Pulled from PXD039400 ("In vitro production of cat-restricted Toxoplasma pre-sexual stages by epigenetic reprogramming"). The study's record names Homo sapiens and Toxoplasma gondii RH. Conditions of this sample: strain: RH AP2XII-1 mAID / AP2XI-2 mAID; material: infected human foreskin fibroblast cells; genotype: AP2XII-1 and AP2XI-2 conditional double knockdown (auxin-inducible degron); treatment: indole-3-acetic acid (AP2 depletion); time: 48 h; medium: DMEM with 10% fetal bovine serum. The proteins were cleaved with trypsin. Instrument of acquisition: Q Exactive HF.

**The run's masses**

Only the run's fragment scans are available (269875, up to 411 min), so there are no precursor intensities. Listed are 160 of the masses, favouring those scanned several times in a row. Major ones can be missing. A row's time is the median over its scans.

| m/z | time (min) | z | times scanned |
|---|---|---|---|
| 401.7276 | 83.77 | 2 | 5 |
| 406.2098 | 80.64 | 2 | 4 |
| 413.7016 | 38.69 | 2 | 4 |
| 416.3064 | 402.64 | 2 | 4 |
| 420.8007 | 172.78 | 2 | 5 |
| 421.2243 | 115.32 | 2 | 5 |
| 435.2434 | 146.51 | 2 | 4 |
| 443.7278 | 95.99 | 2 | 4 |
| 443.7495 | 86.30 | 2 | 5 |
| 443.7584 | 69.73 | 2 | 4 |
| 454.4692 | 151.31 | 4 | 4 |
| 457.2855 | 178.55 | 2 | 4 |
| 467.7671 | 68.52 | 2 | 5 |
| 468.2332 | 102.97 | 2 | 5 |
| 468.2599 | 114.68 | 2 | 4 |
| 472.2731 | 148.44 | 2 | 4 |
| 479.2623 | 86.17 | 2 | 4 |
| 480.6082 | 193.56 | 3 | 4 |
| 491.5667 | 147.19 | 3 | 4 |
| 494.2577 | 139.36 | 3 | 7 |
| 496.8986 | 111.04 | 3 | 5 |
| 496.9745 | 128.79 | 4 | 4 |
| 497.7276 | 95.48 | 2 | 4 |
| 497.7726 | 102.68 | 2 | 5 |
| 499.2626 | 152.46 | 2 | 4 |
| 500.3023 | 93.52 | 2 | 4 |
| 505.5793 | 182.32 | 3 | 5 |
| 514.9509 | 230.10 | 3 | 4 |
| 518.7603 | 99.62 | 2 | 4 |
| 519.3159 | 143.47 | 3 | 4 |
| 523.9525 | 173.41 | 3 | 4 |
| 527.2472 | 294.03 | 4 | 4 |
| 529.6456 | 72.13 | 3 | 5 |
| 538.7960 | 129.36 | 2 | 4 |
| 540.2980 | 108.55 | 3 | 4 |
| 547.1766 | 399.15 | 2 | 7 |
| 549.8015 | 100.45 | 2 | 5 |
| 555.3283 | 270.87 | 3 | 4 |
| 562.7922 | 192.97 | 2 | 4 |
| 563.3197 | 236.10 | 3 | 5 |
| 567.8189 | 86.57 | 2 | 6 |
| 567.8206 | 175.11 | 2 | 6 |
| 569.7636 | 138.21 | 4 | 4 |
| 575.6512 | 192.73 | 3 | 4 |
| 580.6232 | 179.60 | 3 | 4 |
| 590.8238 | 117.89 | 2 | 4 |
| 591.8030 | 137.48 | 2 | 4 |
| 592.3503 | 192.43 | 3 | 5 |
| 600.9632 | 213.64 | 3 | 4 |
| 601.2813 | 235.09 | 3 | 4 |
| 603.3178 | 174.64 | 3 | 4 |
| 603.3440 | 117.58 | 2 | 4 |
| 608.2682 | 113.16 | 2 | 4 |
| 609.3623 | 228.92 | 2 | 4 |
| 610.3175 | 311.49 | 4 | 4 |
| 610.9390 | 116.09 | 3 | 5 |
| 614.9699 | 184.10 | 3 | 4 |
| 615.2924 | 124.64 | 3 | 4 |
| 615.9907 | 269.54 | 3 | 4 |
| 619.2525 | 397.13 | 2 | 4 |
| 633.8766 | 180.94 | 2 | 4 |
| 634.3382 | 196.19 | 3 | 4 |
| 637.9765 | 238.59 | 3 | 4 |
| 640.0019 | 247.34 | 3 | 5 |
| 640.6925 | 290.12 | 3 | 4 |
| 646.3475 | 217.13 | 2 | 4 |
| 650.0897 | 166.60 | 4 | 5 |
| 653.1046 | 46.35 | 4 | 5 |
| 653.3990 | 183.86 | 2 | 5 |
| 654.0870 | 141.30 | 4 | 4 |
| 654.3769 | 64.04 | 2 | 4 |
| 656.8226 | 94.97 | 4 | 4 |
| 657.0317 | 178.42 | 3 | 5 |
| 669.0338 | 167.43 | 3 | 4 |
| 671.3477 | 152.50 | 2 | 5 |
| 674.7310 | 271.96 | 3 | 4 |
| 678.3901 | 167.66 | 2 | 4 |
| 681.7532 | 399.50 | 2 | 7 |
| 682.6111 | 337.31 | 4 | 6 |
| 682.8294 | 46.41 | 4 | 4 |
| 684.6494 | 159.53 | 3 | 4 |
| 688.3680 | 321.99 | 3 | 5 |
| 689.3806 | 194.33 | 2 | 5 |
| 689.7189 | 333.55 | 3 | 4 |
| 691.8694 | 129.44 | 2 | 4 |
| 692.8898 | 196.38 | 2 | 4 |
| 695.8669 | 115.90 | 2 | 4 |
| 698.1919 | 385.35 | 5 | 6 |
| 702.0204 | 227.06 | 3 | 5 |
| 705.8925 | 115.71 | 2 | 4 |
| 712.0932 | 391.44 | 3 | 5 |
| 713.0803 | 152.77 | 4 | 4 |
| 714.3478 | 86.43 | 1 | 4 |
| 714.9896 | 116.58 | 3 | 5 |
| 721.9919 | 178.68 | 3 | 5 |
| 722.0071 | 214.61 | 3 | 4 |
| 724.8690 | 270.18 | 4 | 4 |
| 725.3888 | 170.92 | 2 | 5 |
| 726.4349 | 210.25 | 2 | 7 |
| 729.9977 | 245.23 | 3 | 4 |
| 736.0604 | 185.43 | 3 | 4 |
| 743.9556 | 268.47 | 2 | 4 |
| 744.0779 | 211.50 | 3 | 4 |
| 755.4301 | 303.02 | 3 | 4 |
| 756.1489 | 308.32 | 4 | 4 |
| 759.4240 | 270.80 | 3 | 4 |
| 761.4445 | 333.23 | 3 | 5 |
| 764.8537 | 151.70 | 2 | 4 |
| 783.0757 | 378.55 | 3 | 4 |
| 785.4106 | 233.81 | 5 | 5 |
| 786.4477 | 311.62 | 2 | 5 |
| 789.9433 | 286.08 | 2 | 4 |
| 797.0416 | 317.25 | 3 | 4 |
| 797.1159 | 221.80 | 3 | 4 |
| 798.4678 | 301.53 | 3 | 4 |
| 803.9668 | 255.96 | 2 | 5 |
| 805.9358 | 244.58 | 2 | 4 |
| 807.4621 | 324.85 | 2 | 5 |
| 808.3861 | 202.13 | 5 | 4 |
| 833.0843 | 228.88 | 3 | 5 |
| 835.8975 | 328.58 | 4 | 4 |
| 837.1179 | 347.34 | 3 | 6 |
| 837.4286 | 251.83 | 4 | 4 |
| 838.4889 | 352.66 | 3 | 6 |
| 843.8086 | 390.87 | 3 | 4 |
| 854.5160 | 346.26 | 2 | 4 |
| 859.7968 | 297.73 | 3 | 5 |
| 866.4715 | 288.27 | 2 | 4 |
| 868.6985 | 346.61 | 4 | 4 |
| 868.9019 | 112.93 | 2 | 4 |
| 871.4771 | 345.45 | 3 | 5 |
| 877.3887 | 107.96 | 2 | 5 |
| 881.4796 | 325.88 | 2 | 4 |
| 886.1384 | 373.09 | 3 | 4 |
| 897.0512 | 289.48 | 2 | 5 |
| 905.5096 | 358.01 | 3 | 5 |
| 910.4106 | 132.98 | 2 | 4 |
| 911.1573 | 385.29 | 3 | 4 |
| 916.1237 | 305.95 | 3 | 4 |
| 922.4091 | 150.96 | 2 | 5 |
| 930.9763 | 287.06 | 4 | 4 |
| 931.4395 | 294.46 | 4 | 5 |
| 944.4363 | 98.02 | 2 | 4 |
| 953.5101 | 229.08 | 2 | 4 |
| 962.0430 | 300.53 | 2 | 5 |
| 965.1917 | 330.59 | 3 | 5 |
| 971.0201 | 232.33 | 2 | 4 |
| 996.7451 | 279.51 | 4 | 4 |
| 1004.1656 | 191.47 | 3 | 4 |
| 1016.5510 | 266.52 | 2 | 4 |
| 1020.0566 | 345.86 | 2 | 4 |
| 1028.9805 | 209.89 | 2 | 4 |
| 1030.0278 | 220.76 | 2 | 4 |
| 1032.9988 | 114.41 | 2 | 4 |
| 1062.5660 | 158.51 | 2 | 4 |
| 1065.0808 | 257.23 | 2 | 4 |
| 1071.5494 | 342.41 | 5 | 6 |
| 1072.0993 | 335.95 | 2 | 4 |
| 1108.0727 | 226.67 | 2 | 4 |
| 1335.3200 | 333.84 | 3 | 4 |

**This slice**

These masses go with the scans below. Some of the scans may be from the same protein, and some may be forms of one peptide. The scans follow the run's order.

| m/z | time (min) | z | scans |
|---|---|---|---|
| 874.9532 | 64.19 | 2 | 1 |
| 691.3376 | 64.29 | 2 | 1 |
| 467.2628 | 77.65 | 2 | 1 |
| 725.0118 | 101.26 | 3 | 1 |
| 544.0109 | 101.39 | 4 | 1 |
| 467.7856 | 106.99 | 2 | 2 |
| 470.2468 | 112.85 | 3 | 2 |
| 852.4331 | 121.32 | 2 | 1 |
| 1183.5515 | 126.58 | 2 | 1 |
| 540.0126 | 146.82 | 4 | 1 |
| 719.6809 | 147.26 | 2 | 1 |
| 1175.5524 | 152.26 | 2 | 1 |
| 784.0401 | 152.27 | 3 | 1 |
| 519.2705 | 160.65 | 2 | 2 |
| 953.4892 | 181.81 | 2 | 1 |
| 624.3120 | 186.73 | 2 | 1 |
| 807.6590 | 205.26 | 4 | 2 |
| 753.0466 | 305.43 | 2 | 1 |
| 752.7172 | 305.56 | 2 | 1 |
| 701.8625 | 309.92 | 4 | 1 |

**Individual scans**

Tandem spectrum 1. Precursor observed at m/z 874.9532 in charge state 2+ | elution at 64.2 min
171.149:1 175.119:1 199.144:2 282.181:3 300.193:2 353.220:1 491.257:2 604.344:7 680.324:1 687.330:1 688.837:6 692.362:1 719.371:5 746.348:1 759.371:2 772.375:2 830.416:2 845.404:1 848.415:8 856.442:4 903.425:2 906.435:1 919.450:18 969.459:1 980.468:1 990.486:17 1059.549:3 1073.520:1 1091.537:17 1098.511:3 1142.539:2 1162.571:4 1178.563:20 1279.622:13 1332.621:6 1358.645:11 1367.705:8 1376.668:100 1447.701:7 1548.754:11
Call: KMLGNEIC[+57.0215]LC[+57.0215]IVGNK
Confidence: 15%
Close rivals: HRADRPPPPFSRC[+57.0215]R, 15%
More than one sequence is compatible with the scan.
From: Ras-related protein Rab-21 (RAB21, Q9UL25, Homo sapiens), if the peptide is right
Labelled peaks (best match): 1376.67 y12, 1358.65 y12-H2O, 1332.62 b11, 688.84 y12²⁺, 1059.55 b9, 680.32 y12-NH3²⁺

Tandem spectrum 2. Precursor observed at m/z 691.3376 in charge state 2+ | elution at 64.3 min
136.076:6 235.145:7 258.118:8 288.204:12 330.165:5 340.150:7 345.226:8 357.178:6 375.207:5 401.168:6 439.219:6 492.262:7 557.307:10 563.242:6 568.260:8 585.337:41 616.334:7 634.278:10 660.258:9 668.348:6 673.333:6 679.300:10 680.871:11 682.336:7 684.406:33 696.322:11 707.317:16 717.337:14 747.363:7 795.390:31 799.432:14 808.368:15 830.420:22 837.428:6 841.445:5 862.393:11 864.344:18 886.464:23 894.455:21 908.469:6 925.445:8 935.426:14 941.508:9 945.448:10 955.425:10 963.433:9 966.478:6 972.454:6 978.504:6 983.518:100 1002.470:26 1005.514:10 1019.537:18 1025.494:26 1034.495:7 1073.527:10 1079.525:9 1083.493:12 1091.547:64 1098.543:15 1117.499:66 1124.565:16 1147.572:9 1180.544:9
Call: QEVMVVQEYEK
Confidence: 99%
Close rivals: none close
From: RNA helicase (BN1205_060670, B9PVZ6, Toxoplasma gondii)
Labelled peaks: 795.39 y6, 1025.49 y8, 894.46 y7, 1124.57 y9, 696.32 y5, 679.30 y5-NH3, 925.45 b8-H2O, 568.26 y4, 340.15 b3-NH3, 682.34 precursor-H2O²⁺, 439.22 y3, 136.08 imm. Y, 668.35 b6-H2O, 357.18 b3
Probably mixed in: GDRSEDFGVNEDLADSDAR [z=3] - 563.24 y5, 634.28 y6, 660.26 b6, 747.36 y7, 862.39 y8, 864.34 b8

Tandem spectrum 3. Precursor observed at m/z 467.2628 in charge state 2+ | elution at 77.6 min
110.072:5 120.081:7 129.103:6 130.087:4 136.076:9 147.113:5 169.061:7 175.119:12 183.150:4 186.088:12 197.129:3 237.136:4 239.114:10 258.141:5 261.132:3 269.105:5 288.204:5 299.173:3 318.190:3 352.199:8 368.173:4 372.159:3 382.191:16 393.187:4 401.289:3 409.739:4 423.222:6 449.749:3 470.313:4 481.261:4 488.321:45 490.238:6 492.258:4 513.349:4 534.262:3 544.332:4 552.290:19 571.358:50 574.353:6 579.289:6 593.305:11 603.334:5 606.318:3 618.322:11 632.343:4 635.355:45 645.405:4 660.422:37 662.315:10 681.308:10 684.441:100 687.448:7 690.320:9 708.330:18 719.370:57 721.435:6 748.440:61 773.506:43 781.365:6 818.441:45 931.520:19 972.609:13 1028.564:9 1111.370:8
Call: GQLM[+15.9949]SLLR
Confidence: 99%
Close rivals: none close
From: RNA helicase (BN1205_060670, B9PVZ6, Toxoplasma gondii)
Labelled peaks: 684.44 y6-CH4SO, 748.44 y6, 571.36 y5-CH4SO, 635.36 y5, 488.32 y4, 186.09 b2, 175.12 y1, 169.06 b2-NH3, 288.20 y2, 470.31 y4-H2O, 401.29 y3, 299.17 b3
Probably mixed in: VWSPLVTEEGKR [z=3] - 618.32 y5, 719.37 y6, 818.44 y7, 931.52 y8

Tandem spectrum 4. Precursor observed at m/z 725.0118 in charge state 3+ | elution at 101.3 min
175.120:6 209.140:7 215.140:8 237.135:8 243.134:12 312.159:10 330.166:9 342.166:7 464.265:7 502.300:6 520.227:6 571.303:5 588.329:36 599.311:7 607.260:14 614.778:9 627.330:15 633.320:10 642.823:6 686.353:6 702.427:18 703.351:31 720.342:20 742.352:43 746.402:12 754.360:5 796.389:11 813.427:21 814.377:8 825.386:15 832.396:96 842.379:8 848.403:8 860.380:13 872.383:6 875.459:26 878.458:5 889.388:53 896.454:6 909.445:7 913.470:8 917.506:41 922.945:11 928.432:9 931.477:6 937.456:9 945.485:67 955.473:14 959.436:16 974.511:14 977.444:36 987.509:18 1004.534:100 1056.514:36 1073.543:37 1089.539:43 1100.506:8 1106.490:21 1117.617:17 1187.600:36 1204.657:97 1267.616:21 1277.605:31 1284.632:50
Call: HVINYDM[+15.9949]PNQIEDYIHR
Confidence: 99%
Close rivals: none close
From: RNA helicase (BN1205_060670, B9PVZ6, Toxoplasma gondii)
Labelled peaks: 832.40 y6, 945.49 y7, 889.39 b7, 1284.63 y10, 742.35 b6, 1073.54 y8, 1056.51 y8-NH3, 588.33 y4, 1187.60 y9, 703.35 y5, 1267.62 y10-NH3, 627.33 b5, 614.78 b10²⁺, 237.14 b2, 814.38 y6-H2O, 209.14 a2, 464.27 b4, 642.82 y10²⁺, 175.12 y1, 571.30 y4-NH3
Probably mixed in: IESLSSQLSNLQK [z=2] - 243.13 b2, 330.17 b3, 502.30 y4, 917.51 y8, 1204.66 y11

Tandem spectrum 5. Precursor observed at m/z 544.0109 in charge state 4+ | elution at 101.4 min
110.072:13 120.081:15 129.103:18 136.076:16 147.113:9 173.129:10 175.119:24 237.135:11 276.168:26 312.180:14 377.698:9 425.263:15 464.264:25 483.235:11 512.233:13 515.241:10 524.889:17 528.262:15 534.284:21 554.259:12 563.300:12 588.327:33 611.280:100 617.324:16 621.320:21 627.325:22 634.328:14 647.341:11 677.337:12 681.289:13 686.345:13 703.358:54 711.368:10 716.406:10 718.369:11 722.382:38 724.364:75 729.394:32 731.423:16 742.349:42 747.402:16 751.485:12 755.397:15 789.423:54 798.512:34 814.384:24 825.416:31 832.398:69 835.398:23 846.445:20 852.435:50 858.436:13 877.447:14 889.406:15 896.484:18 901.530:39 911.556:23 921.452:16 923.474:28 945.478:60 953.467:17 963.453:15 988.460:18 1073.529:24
The same neutral mass as scan 4, at another charge and at about the same time. The peaks in common include scan 4's b5, b6, y1, y4, y5, y6, y7 and y8.
Call: HVINYDM[+15.9949]PNQIEDYIHR
Confidence: 99%
Close rivals: none close
From: RNA helicase (BN1205_060670, B9PVZ6, Toxoplasma gondii)
Labelled peaks: 832.40 y6, 945.48 y7, 703.36 y5, 742.35 b6, 588.33 y4, 464.26 b4, 814.38 y6-H2O, 175.12 y1, 1073.53 y8, 627.33 b5, 136.08 imm. Y, 528.26 y8-H2O²⁺, 425.26 y3, 312.18 y2, 110.07 imm. H, 237.14 b2

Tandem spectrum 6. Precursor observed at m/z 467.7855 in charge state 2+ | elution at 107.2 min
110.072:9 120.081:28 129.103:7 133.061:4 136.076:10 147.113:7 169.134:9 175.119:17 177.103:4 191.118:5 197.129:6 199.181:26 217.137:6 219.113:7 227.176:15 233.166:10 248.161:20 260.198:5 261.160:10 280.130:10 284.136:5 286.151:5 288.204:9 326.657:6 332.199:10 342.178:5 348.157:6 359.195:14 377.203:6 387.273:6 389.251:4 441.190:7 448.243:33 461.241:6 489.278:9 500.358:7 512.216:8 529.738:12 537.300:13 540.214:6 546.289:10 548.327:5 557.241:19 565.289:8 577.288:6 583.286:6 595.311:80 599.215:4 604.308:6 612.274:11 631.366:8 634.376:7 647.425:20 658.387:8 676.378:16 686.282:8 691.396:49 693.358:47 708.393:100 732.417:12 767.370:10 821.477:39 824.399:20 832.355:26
Call: ILIFAETK
Confidence: 99%
Close rivals: none close
From: RNA helicase (BN1205_060670, B9PVZ6, Toxoplasma gondii)
Labelled peaks: 708.39 y6, 595.31 y5, 821.48 y7, 448.24 y4, 120.08 imm. F, 199.18 a2, 248.16 y2, 227.18 b2, 359.20 y3-H2O, 261.16 internal IF, 233.17 internal IF-CO, 332.20 internal IFA, 219.11 internal FA, 129.10 y1-H2O, 147.11 y1, 348.16 internal FAE, 461.24 internal IFAE, 377.20 y3, 191.12 internal FA-CO

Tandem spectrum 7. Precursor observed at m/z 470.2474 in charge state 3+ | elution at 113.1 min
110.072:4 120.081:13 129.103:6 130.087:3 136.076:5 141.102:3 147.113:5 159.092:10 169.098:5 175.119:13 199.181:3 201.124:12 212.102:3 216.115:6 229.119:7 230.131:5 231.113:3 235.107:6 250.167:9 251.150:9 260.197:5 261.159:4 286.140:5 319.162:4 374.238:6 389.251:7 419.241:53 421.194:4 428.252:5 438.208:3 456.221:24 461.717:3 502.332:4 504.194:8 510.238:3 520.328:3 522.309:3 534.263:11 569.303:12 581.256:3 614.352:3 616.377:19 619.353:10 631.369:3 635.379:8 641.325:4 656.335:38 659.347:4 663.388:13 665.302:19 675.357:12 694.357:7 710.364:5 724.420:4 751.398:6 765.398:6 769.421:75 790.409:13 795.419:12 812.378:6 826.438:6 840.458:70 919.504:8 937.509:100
Call: VEGWPALSLHGDK
Confidence: 99%
Close rivals: none close
From: RNA helicase (BN1205_060670, B9PVZ6, Toxoplasma gondii)
Labelled peaks: 937.51 y9, 769.42 y7, 840.46 y8, 656.34 y6, 456.22 y4, 569.30 y5, 201.12 a2, 619.35 internal PALSLH, 159.09 imm. W, 251.15 internal LH, 919.50 y9-H2O, 229.12 b2, 129.10 y1-H2O, 147.11 y1, 286.14 b3, 169.10 internal PA, 319.16 y3, 110.07 imm. H, 438.21 y4-H2O, 141.10 internal PA-CO, 130.09 y1-NH3

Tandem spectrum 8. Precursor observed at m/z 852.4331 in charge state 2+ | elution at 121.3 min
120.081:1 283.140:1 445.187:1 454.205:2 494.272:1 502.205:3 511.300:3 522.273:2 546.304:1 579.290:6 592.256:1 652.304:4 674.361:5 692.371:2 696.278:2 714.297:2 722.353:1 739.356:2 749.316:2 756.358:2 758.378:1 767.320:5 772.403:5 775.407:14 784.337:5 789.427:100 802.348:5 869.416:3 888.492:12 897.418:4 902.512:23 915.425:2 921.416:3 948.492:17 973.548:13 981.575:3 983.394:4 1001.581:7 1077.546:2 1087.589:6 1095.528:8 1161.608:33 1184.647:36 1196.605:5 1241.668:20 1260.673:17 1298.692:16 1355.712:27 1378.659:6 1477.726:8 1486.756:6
Call: SGGFGGGPNALPLGSRPY
Confidence: 99%
Close rivals: none close
From: RNA helicase (BN1205_060670, B9PVZ6, Toxoplasma gondii)
Labelled peaks: 789.43 y7, 1184.65 y11, 1355.71 y14, 902.51 y8, 1241.67 y12, 1298.69 y13, 973.55 y9, 579.29 y5, 1087.59 y10, 674.36 y6-H2O, 772.40 y7-NH3, 802.35 b10, 784.34 b10-H2O, 897.42 b11-H2O, 511.30 internal PLGSR, 502.21 b7-H2O, 692.37 y6, 915.43 b11, 522.27 y4, 445.19 b6-H2O, 283.14 internal PNA, 120.08 imm. F
Probably mixed in: SVAGQVC[+57.0215]LITGAGSGLGR [z=2] - 546.30 y6, 775.41 y9, 888.49 y10, 1001.58 y11, 1161.61 y12, 1260.67 y13

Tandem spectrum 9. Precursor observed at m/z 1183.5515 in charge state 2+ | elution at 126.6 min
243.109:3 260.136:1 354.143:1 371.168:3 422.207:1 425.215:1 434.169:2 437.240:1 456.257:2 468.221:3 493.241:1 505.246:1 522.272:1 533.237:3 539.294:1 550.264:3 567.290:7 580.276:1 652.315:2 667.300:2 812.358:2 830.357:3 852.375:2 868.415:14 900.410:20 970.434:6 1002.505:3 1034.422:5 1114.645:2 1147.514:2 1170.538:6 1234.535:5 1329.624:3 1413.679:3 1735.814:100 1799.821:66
Call: GANQPVPPELESLGM[+15.9949]YSSSSSGR
Confidence: 99%
Close rivals: none close
From: RNA helicase (BN1205_060670, B9PVZ6, Toxoplasma gondii)
Labelled peaks: 1735.81 y17-CH4SO, 1799.82 y17, 900.41 y17²⁺, 868.42 y17-CH4SO²⁺, 567.29 b6, 1170.54 y12-CH4SO, 1234.54 y12, 1034.42 y10, 243.11 b3, 550.26 b6-NH3, 371.17 b4, 830.36 y8, 468.22 b5, 812.36 y8-H2O, 1147.51 y11, 667.30 y7, 493.24 y5, 354.14 b4-NH3, 580.28 y6, 437.24 internal PPEL, 539.29 a6

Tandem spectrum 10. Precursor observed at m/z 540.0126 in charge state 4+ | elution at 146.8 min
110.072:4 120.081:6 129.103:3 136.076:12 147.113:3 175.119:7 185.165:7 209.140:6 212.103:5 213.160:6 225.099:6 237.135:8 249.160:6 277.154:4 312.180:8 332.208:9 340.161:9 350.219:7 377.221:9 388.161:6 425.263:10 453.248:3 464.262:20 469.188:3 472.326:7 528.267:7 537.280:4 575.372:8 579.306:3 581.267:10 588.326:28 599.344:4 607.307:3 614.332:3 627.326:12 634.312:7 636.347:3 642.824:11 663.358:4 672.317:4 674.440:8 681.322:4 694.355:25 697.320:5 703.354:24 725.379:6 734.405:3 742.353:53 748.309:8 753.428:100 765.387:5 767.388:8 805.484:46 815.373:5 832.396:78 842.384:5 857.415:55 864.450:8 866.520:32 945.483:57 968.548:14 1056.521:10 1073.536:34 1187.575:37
Against scan 4, the neutral mass is about 15.99 Da lighter. Shared peaks include that scan's y1, y4, y5, y6, y7, y8, y9 and y10²⁺.
Call: HVINYDMPNQIEDYIHR
Confidence: 99%
Close rivals: none close
From: RNA helicase (BN1205_060670, B9PVZ6, Toxoplasma gondii)
Labelled peaks: 832.40 y6, 945.48 y7, 742.35 b6, 1187.58 y9, 1073.54 y8, 588.33 y4, 703.35 y5, 464.26 b4, 627.33 b5, 136.08 imm. Y, 642.82 y10²⁺, 1056.52 y8-NH3, 425.26 y3, 340.16 internal PNQ, 332.21 b3-H2O, 237.14 b2, 312.18 y2, 175.12 y1, 634.31 y10-NH3²⁺, 528.27 y8-H2O²⁺, 350.22 b3, 185.17 internal VI-CO, 209.14 a2, 213.16 internal VI, 249.16 internal YI-CO, 212.10 internal PN, 815.37 y6-NH3, 697.32 internal PNQIED, 277.15 internal YI, 110.07 imm. H, 453.25 internal PNQI

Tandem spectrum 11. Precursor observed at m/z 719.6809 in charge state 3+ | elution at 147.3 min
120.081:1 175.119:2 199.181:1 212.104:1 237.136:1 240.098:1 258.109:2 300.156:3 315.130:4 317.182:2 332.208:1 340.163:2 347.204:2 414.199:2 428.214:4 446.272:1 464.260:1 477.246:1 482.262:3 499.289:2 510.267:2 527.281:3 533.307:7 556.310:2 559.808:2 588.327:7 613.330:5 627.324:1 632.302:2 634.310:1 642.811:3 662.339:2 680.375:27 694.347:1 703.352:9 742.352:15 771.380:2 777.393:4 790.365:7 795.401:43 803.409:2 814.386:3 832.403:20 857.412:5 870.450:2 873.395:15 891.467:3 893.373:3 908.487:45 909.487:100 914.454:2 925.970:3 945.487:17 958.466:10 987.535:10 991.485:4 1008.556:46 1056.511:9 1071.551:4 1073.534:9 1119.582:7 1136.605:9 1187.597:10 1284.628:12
Same neutral mass as scan 10, in a different charge state and at about the same time. Recurring here: that scan's y1, y4, y5, y6, y7, y8, y9 and y10²⁺.
Call: HVINYDMPNQIEDYIHR
Confidence: 99%
Close rivals: none close
From: RNA helicase (BN1205_060670, B9PVZ6, Toxoplasma gondii)
Labelled peaks: 832.40 y6, 945.49 y7, 873.40 b7, 742.35 b6, 1284.63 y10, 1187.60 y9, 1056.51 y8-NH3, 1073.53 y8, 703.35 y5, 588.33 y4, 814.39 y6-H2O, 642.81 y10²⁺, 175.12 y1, 340.16 internal PNQ, 627.32 b5, 634.31 y10-NH3²⁺, 237.14 b2, 464.26 b4, 332.21 b3-H2O

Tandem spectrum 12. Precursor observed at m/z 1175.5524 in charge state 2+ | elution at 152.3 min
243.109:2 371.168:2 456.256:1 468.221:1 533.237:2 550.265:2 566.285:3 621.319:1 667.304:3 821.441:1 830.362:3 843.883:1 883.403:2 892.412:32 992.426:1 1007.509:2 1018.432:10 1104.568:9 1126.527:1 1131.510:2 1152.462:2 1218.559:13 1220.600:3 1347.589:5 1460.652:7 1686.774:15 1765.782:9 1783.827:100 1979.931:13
Compared with scan 9, this peptide measures about 16.00 Da lighter. Shared peaks include that scan's b3, b4, b5, y7 and y8. Moved by the same mass, divided by the ion's charge: that scan's y10 to 1018.43, y11 to 1131.51, y12 to 1218.56, y17 to 1783.83, y17²⁺ to 892.41.
Call: GANQPVPPELESLGMYSSSSSGR
Confidence: 99%
Close rivals: none close
From: RNA helicase (BN1205_060670, B9PVZ6, Toxoplasma gondii)
Labelled peaks: 1783.83 y17, 892.41 y17²⁺, 1686.77 y16, 1979.93 y19, 1218.56 y12, 1018.43 y10, 1765.78 y17-H2O, 1460.65 y14, 1347.59 y13, 566.29 internal PPELE, 830.36 y8, 667.30 y7, 1131.51 y11, 371.17 b4, 550.27 b6-NH3, 243.11 b3, 883.40 y17-H2O²⁺, 468.22 b5, 843.88 y16²⁺

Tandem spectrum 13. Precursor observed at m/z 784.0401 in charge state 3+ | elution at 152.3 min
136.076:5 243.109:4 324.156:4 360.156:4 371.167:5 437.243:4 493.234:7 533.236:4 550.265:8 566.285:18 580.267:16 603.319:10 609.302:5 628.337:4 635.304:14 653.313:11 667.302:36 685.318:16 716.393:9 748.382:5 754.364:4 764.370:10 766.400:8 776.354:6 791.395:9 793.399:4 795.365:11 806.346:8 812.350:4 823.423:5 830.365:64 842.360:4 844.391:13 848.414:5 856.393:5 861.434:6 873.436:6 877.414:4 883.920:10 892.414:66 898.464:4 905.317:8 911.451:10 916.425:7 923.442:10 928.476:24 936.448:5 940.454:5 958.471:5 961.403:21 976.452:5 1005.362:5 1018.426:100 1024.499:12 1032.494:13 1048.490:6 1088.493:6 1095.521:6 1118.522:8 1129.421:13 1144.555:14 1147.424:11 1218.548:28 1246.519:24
Same neutral mass as scan 12, at another charge and at about the same time. Shared peaks include scan 12's b3, b4, y7, y8, y10, y12 and y17²⁺.
Call: GANQPVPPELESLGMYSSSSSGR
Confidence: 99%
Close rivals: none close
From: RNA helicase (BN1205_060670, B9PVZ6, Toxoplasma gondii)
Labelled peaks: 1018.43 y10, 892.41 y17²⁺, 830.37 y8, 667.30 y7, 1218.55 y12, 961.40 y9, 566.29 internal PPELE, 580.27 y6, 795.37 y15²⁺, 653.31 internal PPELES, 550.27 b6-NH3, 493.23 y5, 136.08 imm. Y, 371.17 b4, 243.11 b3, 324.16 internal PPE, 812.35 y8-H2O

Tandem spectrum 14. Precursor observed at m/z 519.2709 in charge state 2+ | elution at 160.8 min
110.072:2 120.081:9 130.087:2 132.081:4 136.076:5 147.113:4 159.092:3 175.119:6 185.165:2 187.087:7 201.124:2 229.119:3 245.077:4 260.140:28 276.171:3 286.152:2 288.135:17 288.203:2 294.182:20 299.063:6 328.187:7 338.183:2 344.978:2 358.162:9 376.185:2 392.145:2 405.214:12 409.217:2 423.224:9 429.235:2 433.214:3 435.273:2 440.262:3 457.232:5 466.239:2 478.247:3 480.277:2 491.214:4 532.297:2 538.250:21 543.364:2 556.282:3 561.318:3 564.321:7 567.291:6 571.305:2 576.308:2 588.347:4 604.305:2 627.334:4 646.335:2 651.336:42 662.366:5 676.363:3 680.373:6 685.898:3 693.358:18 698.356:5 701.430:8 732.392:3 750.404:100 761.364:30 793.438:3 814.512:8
Call: TWVLDEFK
Confidence: 99%
Close rivals: none close
From: RNA helicase (BN1205_060670, B9PVZ6, Toxoplasma gondii)
Labelled peaks: 750.40 y6, 651.34 y5, 260.14 a2, 538.25 y4, 294.18 y2, 288.14 b2, 405.21 y3-H2O, 423.22 y3, 120.08 imm. F, 358.16 internal LDE, 328.19 internal VLD, 457.23 internal VLDE, 245.08 internal DE, 147.11 y1, 732.39 y6-H2O, 159.09 imm. W, 276.17 y2-H2O, 229.12 internal LD, 392.15 internal DEF, 201.12 internal LD-CO, 130.09 y1-NH3

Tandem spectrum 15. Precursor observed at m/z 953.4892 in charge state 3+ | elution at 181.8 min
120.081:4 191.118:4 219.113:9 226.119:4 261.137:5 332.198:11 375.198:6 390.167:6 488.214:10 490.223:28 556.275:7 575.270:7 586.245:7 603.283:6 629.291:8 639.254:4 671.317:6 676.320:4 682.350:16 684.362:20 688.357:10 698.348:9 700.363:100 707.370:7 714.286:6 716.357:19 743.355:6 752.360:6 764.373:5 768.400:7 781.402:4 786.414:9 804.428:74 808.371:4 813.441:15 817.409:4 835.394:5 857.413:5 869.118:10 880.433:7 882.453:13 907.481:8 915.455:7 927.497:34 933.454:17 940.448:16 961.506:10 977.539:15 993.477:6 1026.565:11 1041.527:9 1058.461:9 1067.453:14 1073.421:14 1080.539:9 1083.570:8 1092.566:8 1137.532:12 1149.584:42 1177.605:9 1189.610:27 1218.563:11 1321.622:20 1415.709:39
Call: no peptide assigned

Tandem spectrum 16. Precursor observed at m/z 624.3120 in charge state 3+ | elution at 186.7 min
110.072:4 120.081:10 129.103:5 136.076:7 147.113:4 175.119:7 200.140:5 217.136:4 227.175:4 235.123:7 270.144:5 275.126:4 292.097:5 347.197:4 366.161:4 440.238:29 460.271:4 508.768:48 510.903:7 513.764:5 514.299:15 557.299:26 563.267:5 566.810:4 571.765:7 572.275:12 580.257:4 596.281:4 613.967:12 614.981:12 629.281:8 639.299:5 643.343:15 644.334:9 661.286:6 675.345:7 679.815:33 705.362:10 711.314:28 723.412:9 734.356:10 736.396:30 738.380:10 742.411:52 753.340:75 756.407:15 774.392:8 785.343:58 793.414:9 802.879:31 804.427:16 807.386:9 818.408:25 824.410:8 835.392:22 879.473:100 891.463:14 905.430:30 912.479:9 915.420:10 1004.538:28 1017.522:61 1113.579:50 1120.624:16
Call: PNPSSTSSPYPLPEEIR
Confidence: 90%
Close rivals: none close
From: Src kinase-associated phosphoprotein 2 (SKAP2, O75563, Homo sapiens)
Labelled peaks: 1113.58 y9, 508.77 y8²⁺, 557.30 y9²⁺, 643.34 y5, 738.38 y13²⁺, 644.33 y11²⁺, 136.08 imm. Y, 175.12 y1

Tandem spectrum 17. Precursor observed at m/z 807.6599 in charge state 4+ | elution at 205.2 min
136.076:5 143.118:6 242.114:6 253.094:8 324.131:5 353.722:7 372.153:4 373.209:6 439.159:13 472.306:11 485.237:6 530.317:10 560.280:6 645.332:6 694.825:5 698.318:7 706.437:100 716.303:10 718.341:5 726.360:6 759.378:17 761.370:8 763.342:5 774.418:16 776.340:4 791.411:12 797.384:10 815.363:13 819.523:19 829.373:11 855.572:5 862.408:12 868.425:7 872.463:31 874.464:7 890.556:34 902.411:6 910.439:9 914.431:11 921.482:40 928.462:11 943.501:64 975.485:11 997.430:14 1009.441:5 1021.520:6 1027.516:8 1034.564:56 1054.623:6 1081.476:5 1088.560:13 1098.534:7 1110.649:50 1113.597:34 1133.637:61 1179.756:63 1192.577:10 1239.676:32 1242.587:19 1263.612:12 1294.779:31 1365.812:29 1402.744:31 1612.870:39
Call: unidentified

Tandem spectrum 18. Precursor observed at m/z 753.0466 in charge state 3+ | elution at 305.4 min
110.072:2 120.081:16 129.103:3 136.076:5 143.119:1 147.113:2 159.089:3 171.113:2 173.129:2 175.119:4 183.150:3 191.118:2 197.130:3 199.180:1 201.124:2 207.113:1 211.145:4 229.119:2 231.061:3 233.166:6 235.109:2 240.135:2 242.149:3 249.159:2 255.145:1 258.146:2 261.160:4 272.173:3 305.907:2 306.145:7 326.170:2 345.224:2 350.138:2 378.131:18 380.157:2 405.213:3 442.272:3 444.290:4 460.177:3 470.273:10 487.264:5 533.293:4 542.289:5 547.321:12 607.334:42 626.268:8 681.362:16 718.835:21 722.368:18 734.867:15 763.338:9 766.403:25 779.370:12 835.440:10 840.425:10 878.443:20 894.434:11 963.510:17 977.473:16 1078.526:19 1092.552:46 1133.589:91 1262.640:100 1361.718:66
Call: DDFIYAAVVGIEQIDHPTPR at M+1
Confidence: 99%
Close rivals: none close
From: 3'-5' exoribonuclease csl4, putative (BN1205_045800, B9QFL0, Toxoplasma gondii)
Labelled peaks: 1262.64 y11, 1361.72 y12, 1092.55 y9, 607.33 y5, 722.37 y6, 378.13 b3, 963.51 y8, 681.36 y12²⁺, 120.08 imm. F, 470.27 y4, 835.44 y7, 306.15 internal YAA, 233.17 internal FI-CO, 136.08 imm. Y, 261.16 internal FI, 175.12 y1, 405.21 internal YAAV, 231.06 b2, 242.15 internal QI, 272.17 y2, 350.14 a3, 235.11 internal YA, 110.07 imm. H, 201.12 internal ID-CO, 229.12 internal ID, 171.11 internal AV, 207.11 internal YA-CO, 143.12 internal AV-CO, 255.15 y2-NH3

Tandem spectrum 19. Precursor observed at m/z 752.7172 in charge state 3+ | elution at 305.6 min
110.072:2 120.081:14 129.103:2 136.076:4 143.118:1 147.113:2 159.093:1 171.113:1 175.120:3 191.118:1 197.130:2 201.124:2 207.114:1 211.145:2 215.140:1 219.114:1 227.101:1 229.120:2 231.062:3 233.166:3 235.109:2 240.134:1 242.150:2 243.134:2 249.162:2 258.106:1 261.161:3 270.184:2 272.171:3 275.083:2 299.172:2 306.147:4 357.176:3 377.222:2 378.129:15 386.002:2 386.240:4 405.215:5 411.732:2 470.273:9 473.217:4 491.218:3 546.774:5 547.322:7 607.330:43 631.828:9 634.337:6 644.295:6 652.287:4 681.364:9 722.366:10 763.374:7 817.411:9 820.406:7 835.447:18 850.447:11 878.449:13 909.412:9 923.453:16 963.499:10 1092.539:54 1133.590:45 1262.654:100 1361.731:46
Call: DDFIYAAVVGIEQIDHPTPR
Confidence: 99%
Close rivals: none close
From: 3'-5' exoribonuclease csl4, putative (BN1205_045800, B9QFL0, Toxoplasma gondii)
Labelled peaks: 1262.65 y11, 1092.54 y9, 1361.73 y12, 607.33 y5, 835.45 y7, 378.13 b3, 120.08 imm. F, 963.50 y8, 722.37 y6, 631.83 y11²⁺, 681.36 y12²⁺, 470.27 y4, 546.77 y9²⁺, 405.22 internal YAAV, 306.15 internal YAA, 136.08 imm. Y, 233.17 internal FI-CO, 231.06 b2, 261.16 internal FI, 175.12 y1, 491.22 b4, 272.17 y2, 357.18 internal QID, 235.11 internal YA, 242.15 internal QI, 201.12 internal ID-CO, 110.07 imm. H, 270.18 internal AVV, 229.12 internal ID, 243.13 internal IE, 207.11 internal YA-CO, 215.14 internal IE-CO, 171.11 internal AV, 143.12 internal AV-CO

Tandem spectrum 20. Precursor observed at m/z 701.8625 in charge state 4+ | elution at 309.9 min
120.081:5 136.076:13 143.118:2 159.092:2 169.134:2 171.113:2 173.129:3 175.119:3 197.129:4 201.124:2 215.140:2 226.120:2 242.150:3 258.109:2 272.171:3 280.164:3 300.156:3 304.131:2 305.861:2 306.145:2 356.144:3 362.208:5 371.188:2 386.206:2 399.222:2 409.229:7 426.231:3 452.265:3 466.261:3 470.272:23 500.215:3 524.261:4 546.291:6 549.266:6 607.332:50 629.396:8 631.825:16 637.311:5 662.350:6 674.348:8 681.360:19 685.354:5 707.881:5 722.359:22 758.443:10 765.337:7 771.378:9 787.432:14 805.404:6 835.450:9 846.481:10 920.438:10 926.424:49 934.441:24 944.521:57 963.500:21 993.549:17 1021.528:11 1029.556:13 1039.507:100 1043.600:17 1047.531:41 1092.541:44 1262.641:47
Compared with scan 19, the neutral mass is about 548.29 Da heavier. The peaks in common include that scan's y5, y6, y7, y8, y9, y11, y11²⁺ and y12²⁺. Shifted by that mass: that scan's b3 to 926.42 (b8 here), b4 to 1039.51 (b9 here).
Call: GTYVKDDFIYAAVVGIEQIDHPTPR
Confidence: 99%
Close rivals: none close
From: 3'-5' exoribonuclease csl4, putative (BN1205_045800, B9QFL0, Toxoplasma gondii)
Labelled peaks: 1039.51 b9, 607.33 y5, 926.42 b8, 1262.64 y11, 1092.54 y9, 470.27 y4, 722.36 y6, 963.50 y8, 681.36 y12²⁺, 631.83 y11²⁺, 136.08 imm. Y, 835.45 y7, 120.08 imm. F, 637.31 b11²⁺, 175.12 y1, 300.16 internal GIE, 272.17 y2, 242.15 internal QI, 452.27 y4-H2O, 306.15 internal YAA, 258.11 internal EQ, 304.13 b3-H2O, 399.22 internal VGIE, 143.12 internal AV-CO, 171.11 internal AV

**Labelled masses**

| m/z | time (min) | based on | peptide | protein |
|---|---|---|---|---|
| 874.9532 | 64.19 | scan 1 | KMLGNEIC[+57.0215]LC[+57.0215]IVGNK (only a guess) | RAB21, if the peptide is right |
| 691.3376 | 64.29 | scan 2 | QEVMVVQEYEK | RNA helicase (B9PVZ6) |
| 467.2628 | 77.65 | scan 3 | GQLM[+15.9949]SLLR | RNA helicase (B9PVZ6) |
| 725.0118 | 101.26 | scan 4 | HVINYDM[+15.9949]PNQIEDYIHR | RNA helicase (B9PVZ6) |
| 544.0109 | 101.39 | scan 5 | HVINYDM[+15.9949]PNQIEDYIHR | RNA helicase (B9PVZ6) |
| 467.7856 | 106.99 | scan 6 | ILIFAETK | RNA helicase (B9PVZ6) |
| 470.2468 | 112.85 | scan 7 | VEGWPALSLHGDK | RNA helicase (B9PVZ6) |
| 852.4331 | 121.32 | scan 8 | SGGFGGGPNALPLGSRPY | RNA helicase (B9PVZ6) |
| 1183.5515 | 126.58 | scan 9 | GANQPVPPELESLGM[+15.9949]YSSSSSGR | RNA helicase (B9PVZ6) |
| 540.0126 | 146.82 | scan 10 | HVINYDMPNQIEDYIHR | RNA helicase (B9PVZ6) |
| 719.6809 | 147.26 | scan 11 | HVINYDMPNQIEDYIHR | RNA helicase (B9PVZ6) |
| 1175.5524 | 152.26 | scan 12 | GANQPVPPELESLGMYSSSSSGR | RNA helicase (B9PVZ6) |
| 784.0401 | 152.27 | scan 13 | GANQPVPPELESLGMYSSSSSGR | RNA helicase (B9PVZ6) |
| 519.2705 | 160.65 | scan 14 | TWVLDEFK | RNA helicase (B9PVZ6) |
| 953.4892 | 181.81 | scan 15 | no label | - |
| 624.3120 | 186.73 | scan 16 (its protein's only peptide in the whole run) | PNPSSTSSPYPLPEEIR | SKAP2 (rests on one peptide) |
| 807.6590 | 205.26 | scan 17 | no label | - |
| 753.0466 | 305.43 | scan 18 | DDFIYAAVVGIEQIDHPTPR at M+1 | 3'-5' exoribonuclease csl4, putative (B9QFL0) |
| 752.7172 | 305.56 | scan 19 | DDFIYAAVVGIEQIDHPTPR | 3'-5' exoribonuclease csl4, putative (B9QFL0) |
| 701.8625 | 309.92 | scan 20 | GTYVKDDFIYAAVVGIEQIDHPTPR | 3'-5' exoribonuclease csl4, putative (B9QFL0) |

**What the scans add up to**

- Scans 2, 3, 4, 5, 6, 7, 8, 9, 10, 11, 12, 13 and 14: 8 peptides of RNA helicase (BN1205_060670, B9PVZ6, Toxoplasma gondii). These scans cover residues 351-361, 363-370, 378-385, 397-409, 415-422, 446-462, 496-518 and 533-550 of its 550 residues.
- Scans 18, 19 and 20: 2 peptides of 3'-5' exoribonuclease csl4, putative (BN1205_045800, B9QFL0, Toxoplasma gondii). These scans cover residues 85-109 of its 269 residues.